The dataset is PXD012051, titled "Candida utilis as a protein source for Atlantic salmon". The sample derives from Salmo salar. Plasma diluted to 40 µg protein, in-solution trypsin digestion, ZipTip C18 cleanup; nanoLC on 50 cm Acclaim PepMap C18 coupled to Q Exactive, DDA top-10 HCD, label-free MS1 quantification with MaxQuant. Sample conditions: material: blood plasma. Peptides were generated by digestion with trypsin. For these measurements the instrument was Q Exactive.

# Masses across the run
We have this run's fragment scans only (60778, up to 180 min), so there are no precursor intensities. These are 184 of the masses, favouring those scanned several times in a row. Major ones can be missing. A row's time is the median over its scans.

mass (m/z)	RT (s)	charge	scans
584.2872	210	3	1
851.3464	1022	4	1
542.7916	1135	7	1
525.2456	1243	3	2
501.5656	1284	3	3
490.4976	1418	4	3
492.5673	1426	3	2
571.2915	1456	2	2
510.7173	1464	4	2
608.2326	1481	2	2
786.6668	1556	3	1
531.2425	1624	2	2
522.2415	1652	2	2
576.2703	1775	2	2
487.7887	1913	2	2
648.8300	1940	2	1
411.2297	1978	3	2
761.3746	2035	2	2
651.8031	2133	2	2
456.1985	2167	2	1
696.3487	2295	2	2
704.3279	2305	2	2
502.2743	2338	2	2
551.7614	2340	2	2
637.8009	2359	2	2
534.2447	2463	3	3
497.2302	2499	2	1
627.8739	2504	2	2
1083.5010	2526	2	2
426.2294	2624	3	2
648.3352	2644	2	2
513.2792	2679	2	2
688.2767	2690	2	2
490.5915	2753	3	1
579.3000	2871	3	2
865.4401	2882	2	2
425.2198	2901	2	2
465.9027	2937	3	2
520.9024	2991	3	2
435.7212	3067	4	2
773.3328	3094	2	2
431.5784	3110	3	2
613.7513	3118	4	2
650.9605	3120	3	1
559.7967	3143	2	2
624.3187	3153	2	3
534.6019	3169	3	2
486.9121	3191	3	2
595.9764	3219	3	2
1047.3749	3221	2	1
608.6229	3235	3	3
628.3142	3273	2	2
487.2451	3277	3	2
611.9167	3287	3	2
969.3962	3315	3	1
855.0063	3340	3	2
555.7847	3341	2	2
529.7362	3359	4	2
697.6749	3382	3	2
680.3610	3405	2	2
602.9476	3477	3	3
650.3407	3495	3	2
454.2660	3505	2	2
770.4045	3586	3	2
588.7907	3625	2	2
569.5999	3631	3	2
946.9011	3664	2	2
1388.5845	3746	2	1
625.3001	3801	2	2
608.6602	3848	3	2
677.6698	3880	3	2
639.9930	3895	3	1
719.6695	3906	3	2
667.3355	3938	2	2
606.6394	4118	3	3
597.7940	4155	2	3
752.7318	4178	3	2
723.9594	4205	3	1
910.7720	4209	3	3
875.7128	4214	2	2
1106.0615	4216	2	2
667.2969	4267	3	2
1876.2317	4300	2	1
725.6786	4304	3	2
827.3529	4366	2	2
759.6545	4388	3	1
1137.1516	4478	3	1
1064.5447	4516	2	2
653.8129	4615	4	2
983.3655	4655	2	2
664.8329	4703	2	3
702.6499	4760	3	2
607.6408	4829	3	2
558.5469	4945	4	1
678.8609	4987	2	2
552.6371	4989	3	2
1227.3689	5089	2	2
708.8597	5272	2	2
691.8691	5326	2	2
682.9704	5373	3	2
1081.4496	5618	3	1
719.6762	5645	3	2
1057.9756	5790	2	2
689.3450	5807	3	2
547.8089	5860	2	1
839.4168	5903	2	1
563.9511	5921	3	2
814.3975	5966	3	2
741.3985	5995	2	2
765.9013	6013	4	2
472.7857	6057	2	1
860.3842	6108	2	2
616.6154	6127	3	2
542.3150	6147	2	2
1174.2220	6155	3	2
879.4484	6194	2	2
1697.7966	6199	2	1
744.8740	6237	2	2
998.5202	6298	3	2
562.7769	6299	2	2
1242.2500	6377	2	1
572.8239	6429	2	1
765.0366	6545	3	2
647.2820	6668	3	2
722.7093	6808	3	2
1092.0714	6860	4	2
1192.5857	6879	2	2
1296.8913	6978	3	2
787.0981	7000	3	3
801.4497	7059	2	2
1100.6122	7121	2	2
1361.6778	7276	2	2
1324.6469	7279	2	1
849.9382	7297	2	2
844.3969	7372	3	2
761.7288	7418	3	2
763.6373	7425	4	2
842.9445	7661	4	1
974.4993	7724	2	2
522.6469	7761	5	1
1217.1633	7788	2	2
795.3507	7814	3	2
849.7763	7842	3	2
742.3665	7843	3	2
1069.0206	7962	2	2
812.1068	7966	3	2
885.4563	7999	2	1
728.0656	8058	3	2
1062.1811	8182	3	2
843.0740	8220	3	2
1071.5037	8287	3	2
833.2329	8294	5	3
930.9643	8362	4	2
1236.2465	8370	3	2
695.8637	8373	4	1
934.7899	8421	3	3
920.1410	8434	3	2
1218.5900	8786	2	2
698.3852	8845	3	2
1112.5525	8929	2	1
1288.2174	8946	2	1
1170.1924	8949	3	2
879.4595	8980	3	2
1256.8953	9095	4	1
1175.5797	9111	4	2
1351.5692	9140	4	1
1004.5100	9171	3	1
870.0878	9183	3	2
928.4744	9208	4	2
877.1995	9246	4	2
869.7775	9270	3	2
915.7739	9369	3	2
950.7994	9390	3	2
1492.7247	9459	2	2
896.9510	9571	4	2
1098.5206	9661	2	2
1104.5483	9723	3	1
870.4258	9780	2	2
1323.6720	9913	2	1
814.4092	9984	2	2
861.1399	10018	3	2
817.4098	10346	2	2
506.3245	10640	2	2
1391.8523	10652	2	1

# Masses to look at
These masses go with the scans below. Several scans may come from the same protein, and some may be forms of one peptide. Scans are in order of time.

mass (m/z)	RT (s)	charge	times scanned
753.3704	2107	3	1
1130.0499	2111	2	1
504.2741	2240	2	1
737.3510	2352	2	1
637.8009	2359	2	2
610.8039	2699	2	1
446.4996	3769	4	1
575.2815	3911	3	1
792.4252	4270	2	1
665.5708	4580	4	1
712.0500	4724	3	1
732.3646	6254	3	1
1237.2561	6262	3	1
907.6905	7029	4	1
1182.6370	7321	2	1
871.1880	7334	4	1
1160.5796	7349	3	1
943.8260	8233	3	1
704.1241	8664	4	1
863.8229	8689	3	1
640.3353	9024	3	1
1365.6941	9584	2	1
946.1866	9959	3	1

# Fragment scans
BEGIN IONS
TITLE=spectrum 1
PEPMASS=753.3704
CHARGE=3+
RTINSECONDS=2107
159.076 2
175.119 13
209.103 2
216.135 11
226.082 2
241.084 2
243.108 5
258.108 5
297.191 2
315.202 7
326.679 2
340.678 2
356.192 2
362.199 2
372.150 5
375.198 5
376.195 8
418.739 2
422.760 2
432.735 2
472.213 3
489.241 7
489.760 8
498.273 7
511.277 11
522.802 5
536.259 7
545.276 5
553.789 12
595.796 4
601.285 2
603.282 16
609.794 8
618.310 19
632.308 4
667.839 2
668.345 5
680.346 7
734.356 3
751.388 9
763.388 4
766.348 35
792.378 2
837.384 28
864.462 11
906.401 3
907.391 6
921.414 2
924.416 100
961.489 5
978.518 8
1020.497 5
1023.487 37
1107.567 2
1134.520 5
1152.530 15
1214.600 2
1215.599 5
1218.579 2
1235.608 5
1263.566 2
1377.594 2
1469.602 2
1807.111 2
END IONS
Explained peaks: y1 +R (175.119), y3 +AE (375.198), y4 +N (489.241), y5 +N (603.282), y6 +Y (766.348), y7 +A (837.384), y8 +S (924.416), y9 +V (1023.487), y10 +E (1152.530), b2 +SK (216.135), b3 +V (315.202), b6 +NNH (680.346), b6++ (340.678), b7 +A (751.388), b7++ (376.195), b8 +L (864.462), b8++ (432.735), b9 +N (978.518), b9++ (489.760), b10++ +Q (553.789), b11 +E (1235.608), b11++ (618.310), b12++ +V (667.839), y4-NH3 (472.213), y8-H2O (906.401), y8-NH3 (907.391), y10-H2O (1134.520), y11-NH3 (1263.566), y12-NH3 (1377.594), b3-H2O (297.191), b7-NH3 (734.356), b9-NH3 (961.489), b10-NH3++ (545.276), b11-NH3 (1218.579), b11-NH3++ (609.794), internal SA (159.076), internal HA (209.103), internal NQ (243.108), internal QE (258.108), internal LNQ (356.192), internal NQE (372.150)
Proposed sequence: SKVNNHALNQEVSAYNNAER (0.99)
Protein: Apolipoprotein B-100 isoform X1 (apobb.1, A0A1S3M8X5)

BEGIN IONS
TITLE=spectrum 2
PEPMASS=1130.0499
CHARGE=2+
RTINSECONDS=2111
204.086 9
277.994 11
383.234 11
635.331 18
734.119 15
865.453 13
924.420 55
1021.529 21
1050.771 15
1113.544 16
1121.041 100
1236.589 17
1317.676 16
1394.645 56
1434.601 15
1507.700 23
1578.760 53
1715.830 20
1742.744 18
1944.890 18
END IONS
Explained peaks: y8 (924.420), y12 (1394.645), y13 +L (1507.700), y14 +A (1578.760), y15 +H (1715.830), y17 +N(deam)N (1944.890), b8 (865.453), b11 +NQE (1236.589), b12-H2O (1317.676), p-H2O++ (1121.041)
Proposed sequence: SKVN(deam)NHALNQEVSAYNNAER (0.50); or SKVNN(deam)HALNQEVSAYNNAER (0.35); or SKVNNHALNQEVSAYNNAER picked at isotope +1 (0.05)
Protein: Apolipoprotein B-100 isoform X1 (apobb.1, A0A1S3M8X5)

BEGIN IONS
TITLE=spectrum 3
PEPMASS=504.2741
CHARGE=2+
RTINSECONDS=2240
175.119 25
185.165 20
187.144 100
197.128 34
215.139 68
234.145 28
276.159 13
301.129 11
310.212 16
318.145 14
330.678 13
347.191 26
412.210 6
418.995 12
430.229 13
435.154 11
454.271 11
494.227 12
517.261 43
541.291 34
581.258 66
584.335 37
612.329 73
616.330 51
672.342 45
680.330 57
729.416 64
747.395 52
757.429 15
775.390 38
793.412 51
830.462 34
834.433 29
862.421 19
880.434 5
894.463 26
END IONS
Explained peaks: y2 +EK (276.159), y3 +A (347.191), y4 +M(ox) (494.227), y5 +S (581.258), y6 +V (680.330), y7 +I (793.412), y8 +T (894.463), b2 +IT (215.139), y4-CH4SO (430.229), y5-CH4SO (517.261), y6-CH4SO (616.330), y7-CH4SO (729.416), y7-H2O (775.390), y8-CH4SO (830.462), b2-H2O (197.128), b3-H2O (310.212), a2 (187.144), internal SM(ox)AE (435.154)
Proposed sequence: ITIVSM(ox)AEK (0.99)
Protein: Apolipoprotein B-100 isoform X1 (apobb.1, A0A1S3M8X5)

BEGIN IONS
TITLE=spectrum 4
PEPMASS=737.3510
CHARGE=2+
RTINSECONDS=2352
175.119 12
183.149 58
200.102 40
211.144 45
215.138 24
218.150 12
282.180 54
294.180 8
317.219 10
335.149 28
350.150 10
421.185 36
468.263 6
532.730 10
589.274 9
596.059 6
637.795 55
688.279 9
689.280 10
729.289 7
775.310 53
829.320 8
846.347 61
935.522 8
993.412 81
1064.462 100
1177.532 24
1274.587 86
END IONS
Explained peaks: y1 +R (175.119), y2 +C(cam) (335.149), y5 +SHE (688.279), y6 +S (775.310), y7 +A (846.347), y8 +F (993.412), y9 +A (1064.462), y9++ (532.730), y10 +L (1177.532), y10++ (589.274), y11 +P (1274.587), y11++ (637.795), b2 +AQ (200.102), y7-NH3 (829.320), internal PL-CO (183.149), internal PL (211.144), internal PLA (282.180)
Proposed sequence: AQPLAFASSHEC(cam)R (0.99)
Protein: Apolipoprotein B-100 isoform X1 (apobb.1, A0A1S3M8X5)

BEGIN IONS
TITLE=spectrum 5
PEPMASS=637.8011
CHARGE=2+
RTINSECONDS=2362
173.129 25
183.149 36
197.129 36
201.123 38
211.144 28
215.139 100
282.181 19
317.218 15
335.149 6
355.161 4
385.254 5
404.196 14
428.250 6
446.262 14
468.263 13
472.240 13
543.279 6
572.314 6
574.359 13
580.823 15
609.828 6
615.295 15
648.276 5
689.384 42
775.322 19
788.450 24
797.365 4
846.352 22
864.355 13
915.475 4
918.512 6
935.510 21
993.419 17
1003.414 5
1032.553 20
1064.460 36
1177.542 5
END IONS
Relative to scan 4, this peptide measures about 199.10 Da lighter. Recurring here: scan 4's y2, y6, y7, y8, y9 and y10.
Explained peaks: y2 +C(cam)R (335.149), y6 (775.322), y7 +A (846.352), y8 +F (993.419), y9 +A (1064.460), y10 +L (1177.542), b2 +PL (211.144), b3 +A (282.181), a2 (183.149)
Proposed sequence: PLAFASSHEC(cam)R (0.99)
Protein: Apolipoprotein B-100 isoform X1 (apobb.1, A0A1S3M8X5)

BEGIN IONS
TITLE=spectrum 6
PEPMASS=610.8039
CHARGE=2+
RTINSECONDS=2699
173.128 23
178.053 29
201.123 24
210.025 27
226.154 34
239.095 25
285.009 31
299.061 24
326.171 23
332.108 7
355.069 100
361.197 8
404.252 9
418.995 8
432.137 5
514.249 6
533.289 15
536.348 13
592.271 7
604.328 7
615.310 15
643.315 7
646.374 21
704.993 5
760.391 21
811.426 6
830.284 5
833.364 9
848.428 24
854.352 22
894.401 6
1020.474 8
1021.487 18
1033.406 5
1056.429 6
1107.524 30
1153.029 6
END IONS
Explained peaks: y4 (404.252), y5 +E (533.289), y6 +L (646.374), y8 +SN(deam) (848.428), y10 +GD (1020.474), y11 +S (1107.524), b2 +IS (201.123), a2 (173.128)
Proposed sequence: ISGDSN(deam)LEGTVK (0.95)
Protein: Apolipoprotein B-100 isoform X1 (apobb.1, A0A1S3M8X5)

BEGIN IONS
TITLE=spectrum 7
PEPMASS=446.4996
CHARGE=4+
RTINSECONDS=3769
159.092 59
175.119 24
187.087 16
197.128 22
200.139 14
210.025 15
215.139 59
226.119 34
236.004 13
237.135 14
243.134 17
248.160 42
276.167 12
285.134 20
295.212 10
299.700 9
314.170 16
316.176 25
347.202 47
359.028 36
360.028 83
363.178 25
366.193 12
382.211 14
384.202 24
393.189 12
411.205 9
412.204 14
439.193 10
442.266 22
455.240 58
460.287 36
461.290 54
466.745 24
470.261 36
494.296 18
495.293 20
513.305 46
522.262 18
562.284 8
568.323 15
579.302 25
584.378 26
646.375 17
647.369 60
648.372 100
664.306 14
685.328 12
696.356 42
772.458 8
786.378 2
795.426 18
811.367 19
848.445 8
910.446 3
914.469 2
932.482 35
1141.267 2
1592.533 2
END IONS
Explained peaks: y2 +TK (248.160), y4 +FV (494.296), y6 +SD (696.356), y7 +V (795.426), y8 +H (932.482), y8++ (466.745), y10++ +PQ (579.302), b2 +AK (200.139), b4 +LE (442.266), b5 +A (513.305), y8-H2O (914.469), y9-NH3++ (522.262), b3-H2O (295.212), b5-H2O (495.293), internal LEA (314.170), internal PQH (363.178), internal HVSD (439.193), internal PQHVSD (664.306)
Proposed sequence: AKLEALPQHVSDFVTK (0.99)
Protein: Apolipoprotein B-100 isoform X1 (apobb.1, A0A1S3M8X5)
Apparently also in the isolation window: HFVALSTAGPLVK (3+, m/z 447.26): b2 (285.134), b3 (384.202), b4 (455.240), b5 (568.323), y6 (584.378), y8 (772.458)

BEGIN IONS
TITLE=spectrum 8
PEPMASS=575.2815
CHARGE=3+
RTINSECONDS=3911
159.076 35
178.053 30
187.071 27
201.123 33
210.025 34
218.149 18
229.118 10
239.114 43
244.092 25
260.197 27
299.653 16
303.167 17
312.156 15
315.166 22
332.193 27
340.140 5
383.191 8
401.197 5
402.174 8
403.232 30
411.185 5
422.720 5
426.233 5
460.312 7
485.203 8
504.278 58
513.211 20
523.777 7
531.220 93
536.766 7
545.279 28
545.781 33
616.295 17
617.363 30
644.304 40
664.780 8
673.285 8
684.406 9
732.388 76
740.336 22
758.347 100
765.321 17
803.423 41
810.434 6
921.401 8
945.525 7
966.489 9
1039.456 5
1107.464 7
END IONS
Explained peaks: y2 +AK (218.149), y3 +N (332.193), y4 +A (403.232), y5 +T (504.278), y6 +L (617.363), y7 +D (732.388), y8 +A (803.423), y9 +Y (966.489), b2 +HT (239.114), b3 +Y (402.174), b4 +E (531.220), b5 +I (644.304), b6 +N (758.347), b9 +YAD (1107.464), y2-NH3 (201.123), y3-NH3 (315.166), b4-H2O (513.211), b6-H2O (740.336), internal AD-CO (159.076), internal AD (187.071), internal DL (229.118)
Proposed sequence: HTYEINYADLTANAK (0.99)
Protein: Apolipoprotein B-100 isoform X1 (apobb.1, A0A1S3M8X5)

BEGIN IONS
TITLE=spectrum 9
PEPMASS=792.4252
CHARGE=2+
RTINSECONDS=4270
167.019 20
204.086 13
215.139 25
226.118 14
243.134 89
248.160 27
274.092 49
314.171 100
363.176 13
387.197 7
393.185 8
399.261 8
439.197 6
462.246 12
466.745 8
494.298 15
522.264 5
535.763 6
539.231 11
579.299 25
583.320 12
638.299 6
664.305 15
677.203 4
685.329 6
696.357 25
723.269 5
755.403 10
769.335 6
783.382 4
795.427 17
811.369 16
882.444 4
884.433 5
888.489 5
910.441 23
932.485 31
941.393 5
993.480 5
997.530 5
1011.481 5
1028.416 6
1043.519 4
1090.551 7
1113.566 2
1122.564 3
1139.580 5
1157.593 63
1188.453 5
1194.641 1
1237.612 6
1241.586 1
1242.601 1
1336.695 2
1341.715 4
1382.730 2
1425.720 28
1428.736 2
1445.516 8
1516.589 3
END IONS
Compared with scan 7, this peptide measures about 199.13 Da lighter. Shared peaks include scan 7's y2, y4, y6, y7, y8, y8++ and y10++. Moved by the same mass: scan 7's b4 to 243.134 (b2 here), b5 to 314.171 (b3 here).
Explained peaks: y2 +TK (248.160), y4 +FV (494.298), y6 +SD (696.357), y7 +V (795.427), y8 +H (932.485), y8++ (466.745), y10 +PQ (1157.593), y10++ (579.299), y12 +AL (1341.715), b2 +LE (243.134), b3 +A (314.171), b8 (888.489), b10 +SD (1090.551), b11 +F (1237.612), b12 +V (1336.695), y9-NH3 (1043.519), y9-NH3++ (522.264), y10-H2O (1139.580), a2 (215.139), internal PQ (226.118), internal PQH (363.176), internal HVSD (439.197), internal PQHV (462.246), internal PQHVSD (664.305)
Proposed sequence: LEALPQHVSDFVTK (0.99)
Protein: Apolipoprotein B-100 isoform X1 (apobb.1, A0A1S3M8X5)

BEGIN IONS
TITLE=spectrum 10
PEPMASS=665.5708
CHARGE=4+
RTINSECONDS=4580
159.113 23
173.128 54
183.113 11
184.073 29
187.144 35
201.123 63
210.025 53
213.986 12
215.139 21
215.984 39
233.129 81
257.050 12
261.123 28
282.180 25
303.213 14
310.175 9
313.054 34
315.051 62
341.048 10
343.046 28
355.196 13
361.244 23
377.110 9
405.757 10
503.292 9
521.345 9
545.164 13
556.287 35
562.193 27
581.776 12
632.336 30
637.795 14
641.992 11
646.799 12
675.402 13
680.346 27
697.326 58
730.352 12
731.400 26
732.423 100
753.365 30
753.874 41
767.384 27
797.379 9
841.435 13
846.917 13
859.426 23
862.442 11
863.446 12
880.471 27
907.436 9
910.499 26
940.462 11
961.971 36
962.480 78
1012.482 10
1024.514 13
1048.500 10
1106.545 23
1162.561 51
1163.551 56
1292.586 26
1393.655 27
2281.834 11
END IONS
Explained peaks: y3 +TIK (361.244), y7 (675.402), y8 +G (732.423), y17++ (841.435), b3 +C(cam)DT (377.110), b5 +NA (562.193), b5-NH3 (545.164)
Proposed sequence: C(cam)DTNALGMNIHNQVDGSVGSGAVTIK picked at isotope +1 (0.55); or none of these (0.45)
Protein: Apolipoprotein B-100 isoform X1 (apobb.1, A0A1S3M8X5), if the peptide is right

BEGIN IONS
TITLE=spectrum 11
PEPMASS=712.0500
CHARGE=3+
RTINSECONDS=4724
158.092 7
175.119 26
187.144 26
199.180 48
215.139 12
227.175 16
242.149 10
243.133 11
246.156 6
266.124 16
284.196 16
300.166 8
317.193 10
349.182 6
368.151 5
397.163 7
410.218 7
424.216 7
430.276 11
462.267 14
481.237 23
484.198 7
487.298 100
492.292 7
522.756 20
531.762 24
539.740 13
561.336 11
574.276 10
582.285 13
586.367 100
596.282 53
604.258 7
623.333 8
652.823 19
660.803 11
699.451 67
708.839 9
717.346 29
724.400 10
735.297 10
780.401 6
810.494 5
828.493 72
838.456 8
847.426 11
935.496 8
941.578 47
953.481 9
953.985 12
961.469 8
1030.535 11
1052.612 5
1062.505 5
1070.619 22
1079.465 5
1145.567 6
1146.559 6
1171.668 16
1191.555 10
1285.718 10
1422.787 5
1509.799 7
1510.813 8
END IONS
Explained peaks: y1 +R (175.119), y2 +A (246.156), y3 +A (317.193), y4 +L (430.276), y5 +G (487.298), y6 +V (586.367), y7 +I (699.451), y8 +E (828.493), y9 +L (941.578), y10 +E (1070.619), y11 +T (1171.668), y12 +N (1285.718), y14 +SH (1509.799), y18++ (953.481), b2 +LL (227.175), b3 +G (284.196), b5 +AH (492.292), b6 +M (623.333), b8 +SH (847.426), b8++ (424.216), b9 +N (961.469), b9++ (481.237), b10 +T (1062.505), b10++ (531.762), b11 +E (1191.555), b11++ (596.282), b12++ +L (652.823), b13++ +E (717.346), y1-NH3 (158.092), y3-NH3 (300.166), y10-H2O (1052.612), b10-H2O++ (522.756), b13-NH3++ (708.839), a2 (199.180), internal EL-CO (215.139), internal LGA (242.149), internal EL (243.133), internal GAH (266.124), internal GAHM (397.163), y18++ isotope (953.985), y14 isotope (1510.813)
Proposed sequence: LLGAHMSHNTELEIVGLAAR picked at isotope +2 (0.99)
Protein: Apolipoprotein B-100 isoform X1 (apobb.1, A0A1S3M8X5)

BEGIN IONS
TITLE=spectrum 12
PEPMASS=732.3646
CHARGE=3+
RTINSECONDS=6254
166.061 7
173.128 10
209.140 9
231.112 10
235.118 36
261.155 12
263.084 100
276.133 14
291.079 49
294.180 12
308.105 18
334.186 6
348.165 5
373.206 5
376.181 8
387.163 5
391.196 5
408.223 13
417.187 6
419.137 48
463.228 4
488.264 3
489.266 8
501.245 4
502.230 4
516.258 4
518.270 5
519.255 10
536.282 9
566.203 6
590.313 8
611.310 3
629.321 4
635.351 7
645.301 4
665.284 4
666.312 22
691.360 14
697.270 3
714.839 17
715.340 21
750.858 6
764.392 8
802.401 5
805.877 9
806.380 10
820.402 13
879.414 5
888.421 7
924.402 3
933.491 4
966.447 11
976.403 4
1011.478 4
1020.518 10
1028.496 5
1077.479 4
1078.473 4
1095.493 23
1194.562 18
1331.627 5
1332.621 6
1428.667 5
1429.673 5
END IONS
Explained peaks: y2 +NK (261.155), y3 +D (376.181), y4 +L (489.266), y5 +T (590.313), y6 +T (691.360), y7 +E (820.402), y8 +L (933.491), y9 +S (1020.518), b4 (373.206), b6 +QQ (629.321), b10 (1028.496), b6-H2O (611.310), b10-NH3 (1011.478)
Proposed sequence: ASITQQLDNGFSLETTLDNK (0.90)
Protein: Apolipoprotein B-100 isoform X1 (apobb.1, A0A1S3M8X5)

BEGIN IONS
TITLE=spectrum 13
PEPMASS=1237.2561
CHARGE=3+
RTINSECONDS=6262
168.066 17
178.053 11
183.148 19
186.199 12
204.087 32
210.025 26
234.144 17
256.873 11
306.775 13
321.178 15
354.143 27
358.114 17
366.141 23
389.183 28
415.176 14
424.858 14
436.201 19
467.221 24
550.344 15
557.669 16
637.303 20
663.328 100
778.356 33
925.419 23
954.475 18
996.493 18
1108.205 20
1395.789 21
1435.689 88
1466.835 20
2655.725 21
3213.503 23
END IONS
Explained peaks: y2 +SK (234.144), y3 +S (321.178), y4 +D (436.201), y7 +GGI (663.328), y8 +N(deam) (778.356), y9 +F (925.419)
Proposed sequence: ATLTMNKDGLATSGTTTLQGPFTMENTFN(deam)GGIDSSK picked at isotope +2 (0.60); or none of these (0.40)
Protein: Apolipoprotein B-100 isoform X1 (apobb.1, A0A1S3M8X5), if the peptide is right

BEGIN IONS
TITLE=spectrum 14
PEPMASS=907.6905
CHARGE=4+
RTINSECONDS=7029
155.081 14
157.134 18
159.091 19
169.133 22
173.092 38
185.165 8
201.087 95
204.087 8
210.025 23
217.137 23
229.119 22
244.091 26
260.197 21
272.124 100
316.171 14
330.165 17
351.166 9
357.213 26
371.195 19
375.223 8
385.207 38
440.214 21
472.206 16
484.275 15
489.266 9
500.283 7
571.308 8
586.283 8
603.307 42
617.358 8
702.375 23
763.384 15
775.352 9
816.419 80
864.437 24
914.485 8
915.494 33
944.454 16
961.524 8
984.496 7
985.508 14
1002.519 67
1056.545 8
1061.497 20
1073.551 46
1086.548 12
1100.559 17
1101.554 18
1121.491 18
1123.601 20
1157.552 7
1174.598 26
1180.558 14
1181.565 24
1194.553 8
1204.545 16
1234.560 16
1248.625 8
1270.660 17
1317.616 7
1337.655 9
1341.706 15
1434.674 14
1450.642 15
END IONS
Explained peaks: y2 +LK (260.197), y3 +D (375.223), y4 +N (489.266), y5 +N (603.307), y6 +V (702.375), y7 +N (816.419), y8 +V (915.494), y9 +S (1002.519), y10 +A (1073.551), y11 +T (1174.598), y12 +Y (1337.655), b2 +AE (201.087), b3 +A (272.124), b4 +I (385.207), b5 +V (484.275), b6 +S (571.308), y3-H2O (357.213), y5-NH3 (586.283), y13-H2O (1434.674), a2 (173.092), internal DI (229.119), internal QD (244.091), internal DIT (330.165), internal DLQD (472.206)
Proposed sequence: AEAIVSESTSYTHDITIDLQDYTASVNVNNDLK picked at isotope +1 (0.98)
Protein: Apolipoprotein B-100 isoform X1 (apobb.1, A0A1S3M8X5)

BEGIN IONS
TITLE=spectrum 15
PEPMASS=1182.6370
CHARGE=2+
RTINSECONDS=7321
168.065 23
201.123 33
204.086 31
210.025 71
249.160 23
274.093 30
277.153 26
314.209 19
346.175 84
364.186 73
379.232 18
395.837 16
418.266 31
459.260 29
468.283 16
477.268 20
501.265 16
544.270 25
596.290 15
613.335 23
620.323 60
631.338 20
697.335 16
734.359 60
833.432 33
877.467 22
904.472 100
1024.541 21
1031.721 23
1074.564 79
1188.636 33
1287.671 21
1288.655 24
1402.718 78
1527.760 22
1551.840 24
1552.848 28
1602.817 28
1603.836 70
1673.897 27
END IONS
Explained peaks: y4 (418.266), y6 +SD (620.323), y7 +N (734.359), y8 +V (833.432), y9 +A (904.472), y11 +GL (1074.564), y12 +N (1188.636), y13 +V (1287.671), y14 +D (1402.718), y16 +SL (1602.817), y17 +A (1673.897), b2 +IY (277.153), b3 +S (364.186), b4 +L (477.268), b3-H2O (346.175), b4-H2O (459.260), a2 (249.160), internal SL (201.123)
Proposed sequence: IYSLLTASLDVNGLAVNSDATVK (0.99)
Protein: Apolipoprotein B-100 isoform X1 (apobb.1, A0A1S3M8X5)

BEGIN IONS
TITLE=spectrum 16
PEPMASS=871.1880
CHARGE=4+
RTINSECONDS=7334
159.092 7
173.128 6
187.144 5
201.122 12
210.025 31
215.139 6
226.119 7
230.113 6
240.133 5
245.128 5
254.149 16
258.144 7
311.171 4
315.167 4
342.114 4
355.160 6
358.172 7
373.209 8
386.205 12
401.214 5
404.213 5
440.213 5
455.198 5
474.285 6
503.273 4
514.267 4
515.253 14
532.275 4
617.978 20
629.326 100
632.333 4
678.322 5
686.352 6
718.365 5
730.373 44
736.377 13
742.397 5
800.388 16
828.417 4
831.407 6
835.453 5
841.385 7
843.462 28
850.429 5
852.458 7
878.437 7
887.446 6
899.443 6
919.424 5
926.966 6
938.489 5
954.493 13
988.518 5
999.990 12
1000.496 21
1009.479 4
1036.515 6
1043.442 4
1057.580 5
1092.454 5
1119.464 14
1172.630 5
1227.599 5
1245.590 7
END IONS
Explained peaks: y3 +EQK (404.213), y4 +Q (532.275), y5++ +P (315.167), y6 +T (730.373), y7 +L (843.462), y9 +TL (1057.580), y10 +D (1172.630), y15++ (887.446), y17++ +TT (988.518), y27+++ (1036.515), b4 (373.209), b6 +QQ (629.326), b7 +L (742.397), y2-NH3 (258.144), y3-H2O (386.205), y4-H2O (514.267), y4-NH3 (515.253), y15-H2O++ (878.437), b3-H2O (254.149), b12-NH3 (1245.590), internal SI-CO (173.128), internal IT-CO (187.144), internal SI (201.122), internal IT (215.139), internal PQ (226.119), internal TQ (230.113), internal PQE (355.160), internal TQQ (358.172)
Proposed sequence: ASITQQLDNGFSLETTLDNKMDTLLTPQEQK picked at isotope +2 (0.65); or ASITQQLDN(deam)GFSLETTLDNKMDTLLTPQEQK picked at isotope +1 (0.15); or ASITQQLDNGFSLETTLDN(deam)KMDTLLTPQEQK picked at isotope +1 (0.05); or none of these (0.15)
Protein: Apolipoprotein B-100 isoform X1 (apobb.1, A0A1S3M8X5)

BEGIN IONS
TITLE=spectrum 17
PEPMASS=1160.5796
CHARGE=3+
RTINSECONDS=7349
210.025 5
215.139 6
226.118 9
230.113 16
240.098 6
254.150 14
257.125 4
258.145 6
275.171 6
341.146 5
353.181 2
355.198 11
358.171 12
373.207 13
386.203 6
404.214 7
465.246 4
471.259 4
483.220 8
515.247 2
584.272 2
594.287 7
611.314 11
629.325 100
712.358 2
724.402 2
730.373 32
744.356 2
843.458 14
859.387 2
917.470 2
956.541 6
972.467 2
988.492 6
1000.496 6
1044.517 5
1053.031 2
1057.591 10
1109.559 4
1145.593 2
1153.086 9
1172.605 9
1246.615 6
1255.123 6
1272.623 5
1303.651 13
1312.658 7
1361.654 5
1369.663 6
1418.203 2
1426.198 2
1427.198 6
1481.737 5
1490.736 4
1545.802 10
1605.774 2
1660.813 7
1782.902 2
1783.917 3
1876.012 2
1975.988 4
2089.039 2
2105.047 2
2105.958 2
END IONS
Against scan 12, the neutral mass is about 1284.64 Da heavier. Recurring here: scan 12's b4 and b6. Shifted by that mass: scan 12's y2 to 1545.802 (y13 here), y3 to 1660.813 (y14 here), y6 to 1975.988 (y17 here), y7 to 2105.047 (y18 here).
Explained peaks: y2 +QK (275.171), y3 +E (404.214), y6 +TPQ (730.373), y7 +L (843.458), y8 +L (956.541), y9 +T (1057.591), y10 +D (1172.605), y11 +M (1303.651), y13 +NK (1545.802), y14 +D (1660.813), y17 +TTL (1975.988), y17++ (988.492), y18 +E (2105.047), y18++ (1053.031), y19++ +L (1109.559), y20++ +S (1153.086), y22++ +GF (1255.123), y24++ +DN (1369.663), b4 (373.207), b6 +QQ (629.325), b15 (1605.774), b26++ (1426.198), y2-NH3 (258.145), y3-H2O (386.203), y4-NH3 (515.247), y6-H2O (712.358), y18-NH3++ (1044.517), y22-NH3++ (1246.615), y26-NH3++ (1481.737), b3-H2O (254.150), b4-H2O (355.198), b6-H2O (611.314), b7-H2O (724.402), internal IT (215.139), internal PQ (226.118), internal TQ (230.113), internal QQ (257.125), internal TQQ (358.171), internal ITQQ (471.259), internal PQEQ (483.220)
Proposed sequence: ASITQQLDNGFSLETTLDNKMDTLLTPQEQK (0.99)
Protein: Apolipoprotein B-100 isoform X1 (apobb.1, A0A1S3M8X5)

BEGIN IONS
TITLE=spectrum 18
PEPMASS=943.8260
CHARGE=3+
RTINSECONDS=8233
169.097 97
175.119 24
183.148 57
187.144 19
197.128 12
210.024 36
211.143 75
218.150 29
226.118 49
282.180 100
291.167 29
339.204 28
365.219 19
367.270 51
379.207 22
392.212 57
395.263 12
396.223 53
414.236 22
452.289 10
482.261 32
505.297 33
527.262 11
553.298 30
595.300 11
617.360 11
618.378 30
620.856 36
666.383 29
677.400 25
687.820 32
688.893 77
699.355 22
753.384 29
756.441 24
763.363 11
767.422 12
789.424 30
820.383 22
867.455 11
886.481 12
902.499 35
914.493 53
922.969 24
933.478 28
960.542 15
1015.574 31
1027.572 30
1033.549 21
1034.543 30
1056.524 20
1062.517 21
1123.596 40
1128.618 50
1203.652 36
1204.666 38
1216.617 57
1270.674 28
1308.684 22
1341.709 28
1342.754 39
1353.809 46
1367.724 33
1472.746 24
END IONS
Explained peaks: y4 (482.261), y5 +A (553.298), y6 +L (666.383), y7 +T (767.422), y8 +F (914.493), y9 +L (1027.572), y10 +T (1128.618), y12 +TI (1342.754), b13++ (687.820), y9-H2O++ (505.297), y23-H2O++ (1270.674)
Proposed sequence: SALNDM(ox)KVENANALTITLFTLAFTSK (0.90)
Protein: Apolipoprotein B-100 isoform X1 (apobb.1, A0A1S3M8X5)

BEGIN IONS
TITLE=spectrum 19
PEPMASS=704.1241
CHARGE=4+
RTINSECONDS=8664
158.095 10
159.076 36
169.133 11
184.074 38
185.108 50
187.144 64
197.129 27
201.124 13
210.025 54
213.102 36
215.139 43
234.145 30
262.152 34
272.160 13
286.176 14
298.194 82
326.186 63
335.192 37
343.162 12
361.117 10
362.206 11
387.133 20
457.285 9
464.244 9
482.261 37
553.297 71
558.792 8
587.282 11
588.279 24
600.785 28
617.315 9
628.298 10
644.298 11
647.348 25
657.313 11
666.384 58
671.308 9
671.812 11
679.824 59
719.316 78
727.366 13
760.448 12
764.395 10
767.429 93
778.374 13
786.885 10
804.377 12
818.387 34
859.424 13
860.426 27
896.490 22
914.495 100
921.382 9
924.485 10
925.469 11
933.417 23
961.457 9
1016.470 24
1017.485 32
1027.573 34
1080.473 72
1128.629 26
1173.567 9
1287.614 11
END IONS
Compared with scan 18, the neutral mass is about 15.99 Da lighter. Recurring here: that scan's y4, y5, y6, y7, y8, y9 and y10. Moved by the same mass, divided by the ion's charge: that scan's b13++ to 679.824.
Explained peaks: y2 +SK (234.145), y3 +T (335.192), y4 +F (482.261), y5 +A (553.297), y6 +L (666.384), y7 +T (767.429), y8 +F (914.495), y9 +L (1027.573), y10 +T (1128.629), b2 +SA (159.076), b3 +L (272.160), b8 (859.424), b11 +ENA (1173.567), b11++ (587.282), b12 +N (1287.614), b12++ (644.298), b13++ +A (679.824), b15++ +LT (786.885), y4-H2O (464.244), y8-H2O (896.490), b13-NH3++ (671.308), b14-H2O++ (727.366), b15-NH3++ (778.374), internal ALT (286.176), internal LND (343.162), internal NDM (361.117), internal TLF (362.206), b13-NH3++ isotope (671.812)
Proposed sequence: SALNDMKVENANALTITLFTLAFTSK (0.99)
Protein: Apolipoprotein B-100 isoform X1 (apobb.1, A0A1S3M8X5)

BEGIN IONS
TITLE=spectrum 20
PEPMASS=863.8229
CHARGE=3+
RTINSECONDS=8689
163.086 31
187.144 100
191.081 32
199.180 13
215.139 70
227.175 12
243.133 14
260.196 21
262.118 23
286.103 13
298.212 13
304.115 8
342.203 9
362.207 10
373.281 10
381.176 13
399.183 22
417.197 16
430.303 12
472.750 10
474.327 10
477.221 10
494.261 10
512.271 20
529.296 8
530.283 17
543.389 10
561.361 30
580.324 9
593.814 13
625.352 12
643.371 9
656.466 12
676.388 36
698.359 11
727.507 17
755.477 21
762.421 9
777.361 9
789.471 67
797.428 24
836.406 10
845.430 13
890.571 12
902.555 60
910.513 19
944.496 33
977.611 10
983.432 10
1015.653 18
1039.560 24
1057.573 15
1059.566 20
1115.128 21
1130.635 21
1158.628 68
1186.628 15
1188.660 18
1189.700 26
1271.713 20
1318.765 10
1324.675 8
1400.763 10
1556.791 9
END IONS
Explained peaks: y2 +LK (260.196), y3 +I (373.281), y3++ (187.144), y4 +T (474.327), y5 +S (561.361), y6 +D (676.388), y7 +I (789.471), y8 +I (902.555), y11 +SSL (1189.700), b2 +TI (215.139), b3 +F (362.207), b6 +PFR (762.421), b9 +PEA (1059.566), b9++ (530.283), b10 +V (1158.628), b11 +I (1271.713), b12 +E (1400.763), a10 (1130.635), internal LI-CO (199.180), internal LI (227.175), internal IE (243.133), internal ESS-H2O (286.103), internal ESS (304.115), internal VIE (342.203), internal IESS (417.197), internal PFRPEA (698.359)
Proposed sequence: TIFPFRPEAVIESSLIIDSTILK (0.99)
Protein: Apolipoprotein B-100 isoform X1 (apobb.1, A0A1S3M8X5)

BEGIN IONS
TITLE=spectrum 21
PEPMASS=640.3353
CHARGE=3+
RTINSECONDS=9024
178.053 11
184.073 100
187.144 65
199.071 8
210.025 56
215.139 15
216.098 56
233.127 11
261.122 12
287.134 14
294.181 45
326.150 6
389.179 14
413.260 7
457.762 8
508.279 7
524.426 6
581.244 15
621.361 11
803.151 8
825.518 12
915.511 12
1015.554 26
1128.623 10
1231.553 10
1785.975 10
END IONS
Explained peaks: y2 +FK (294.181), y8++ (457.762), y9 +T (1015.554), y9++ (508.279), y10 +L (1128.623), y11++ +I (621.361), b2 +TN (216.098), b3 +A (287.134), b2-NH3 (199.071)
Proposed sequence: TNAFEDILTHAAELVFK (0.90)
Protein: Apolipoprotein B-100 isoform X1 (apobb.1, A0A1S3M8X5)

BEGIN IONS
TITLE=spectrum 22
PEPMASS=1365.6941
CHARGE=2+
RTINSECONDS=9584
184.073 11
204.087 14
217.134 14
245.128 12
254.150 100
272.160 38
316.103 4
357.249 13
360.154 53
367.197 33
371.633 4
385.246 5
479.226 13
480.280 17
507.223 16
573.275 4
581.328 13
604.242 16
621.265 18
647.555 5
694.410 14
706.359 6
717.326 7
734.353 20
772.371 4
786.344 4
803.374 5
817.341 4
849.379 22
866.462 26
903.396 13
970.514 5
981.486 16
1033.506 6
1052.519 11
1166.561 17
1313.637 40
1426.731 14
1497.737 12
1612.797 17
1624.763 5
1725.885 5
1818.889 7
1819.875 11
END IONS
Explained peaks: y3 +YGK (367.197), y4 +L (480.280), y5 +T (581.328), y6 +L (694.410), y8 +GD (866.462), y9 +D (981.486), y10 +A (1052.519), y11 +N (1166.561), y12 +F (1313.637), y13 +I (1426.731), y14 +A (1497.737), y15 +D (1612.797), y16 +L (1725.885), b3 +ASI (272.160), b4 +I (385.246), b3-H2O (254.150), a4 (357.249), internal PF-CO (217.134), internal PF (245.128), internal PFD (360.154), internal PFDF (507.223), internal PFDFN (621.265), internal PFDFNL (734.353)
Proposed sequence: ASIIPFDFNLDAIFNADGDLTLYGK (0.90)
Protein: Apolipoprotein B-100 isoform X1 (apobb.1, A0A1S3M8X5)

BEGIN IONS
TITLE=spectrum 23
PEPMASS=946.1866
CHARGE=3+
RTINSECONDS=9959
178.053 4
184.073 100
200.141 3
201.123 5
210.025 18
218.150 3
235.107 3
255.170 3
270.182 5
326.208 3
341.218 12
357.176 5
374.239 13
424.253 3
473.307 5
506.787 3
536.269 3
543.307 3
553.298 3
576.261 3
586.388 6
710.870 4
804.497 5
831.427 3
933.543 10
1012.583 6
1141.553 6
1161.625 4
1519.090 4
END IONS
Explained peaks: y3 +NLK (374.239), y4 +V (473.307), y5 +L (586.388), y7 +AF (804.497), y8 +E (933.543), b3 +QDL (357.176), b5-H2O (553.298)
Proposed sequence: QDLITLTQVYAVSLEDLEAFLVNLK picked at isotope +1 (0.90)
Protein: Apolipoprotein B-100 isoform X1 (apobb.1, A0A1S3M8X5)

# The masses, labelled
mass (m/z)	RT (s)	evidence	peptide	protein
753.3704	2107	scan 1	SKVNNHALNQEVSAYNNAER	apobb.1
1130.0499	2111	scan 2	SKVN(deam)NHALNQEVSAYNNAER (uncertain)	apobb.1
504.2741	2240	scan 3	ITIVSM(ox)AEK	apobb.1
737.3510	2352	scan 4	AQPLAFASSHEC(cam)R	apobb.1
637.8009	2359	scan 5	PLAFASSHEC(cam)R	apobb.1
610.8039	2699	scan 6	ISGDSN(deam)LEGTVK	apobb.1
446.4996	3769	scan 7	AKLEALPQHVSDFVTK	apobb.1
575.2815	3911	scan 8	HTYEINYADLTANAK	apobb.1
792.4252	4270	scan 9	LEALPQHVSDFVTK	apobb.1
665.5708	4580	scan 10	C(cam)DTNALGMNIHNQVDGSVGSGAVTIK picked at isotope +1 (uncertain)	apobb.1, if the peptide is right
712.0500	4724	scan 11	LLGAHMSHNTELEIVGLAAR picked at isotope +2	apobb.1
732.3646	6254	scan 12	ASITQQLDNGFSLETTLDNK	apobb.1
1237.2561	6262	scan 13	ATLTMNKDGLATSGTTTLQGPFTMENTFN(deam)GGIDSSK picked at isotope +2 (uncertain)	apobb.1, if the peptide is right
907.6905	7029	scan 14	AEAIVSESTSYTHDITIDLQDYTASVNVNNDLK picked at isotope +1	apobb.1
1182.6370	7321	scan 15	IYSLLTASLDVNGLAVNSDATVK	apobb.1
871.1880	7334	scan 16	ASITQQLDNGFSLETTLDNKMDTLLTPQEQK picked at isotope +2 (uncertain)	apobb.1
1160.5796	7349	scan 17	ASITQQLDNGFSLETTLDNKMDTLLTPQEQK	apobb.1
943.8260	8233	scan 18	SALNDM(ox)KVENANALTITLFTLAFTSK	apobb.1
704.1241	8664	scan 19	SALNDMKVENANALTITLFTLAFTSK	apobb.1
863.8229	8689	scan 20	TIFPFRPEAVIESSLIIDSTILK	apobb.1
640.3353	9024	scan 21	TNAFEDILTHAAELVFK	apobb.1
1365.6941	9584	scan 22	ASIIPFDFNLDAIFNADGDLTLYGK	apobb.1
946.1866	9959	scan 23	QDLITLTQVYAVSLEDLEAFLVNLK picked at isotope +1	apobb.1

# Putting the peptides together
- Scans 1, 2, 3, 4, 5, 6, 7, 8, 9, 11, 12, 14, 15, 16, 17, 18, 19, 20, 21, 22 and 23: 18 peptides of Apolipoprotein B-100 isoform X1 (apobb.1, A0A1S3M8X5). These scans cover residues 1445-1456, 1471-1493, 1513-1529, 1574-1596, 1650-1708, 1744-1758, 1765-1784, 1804-1828, 1841-1884, 1891-1910, 1968-1976, 1988-2003 and 2015-2039 of its 3630 residues. Scans 10 and 13 may belong here too.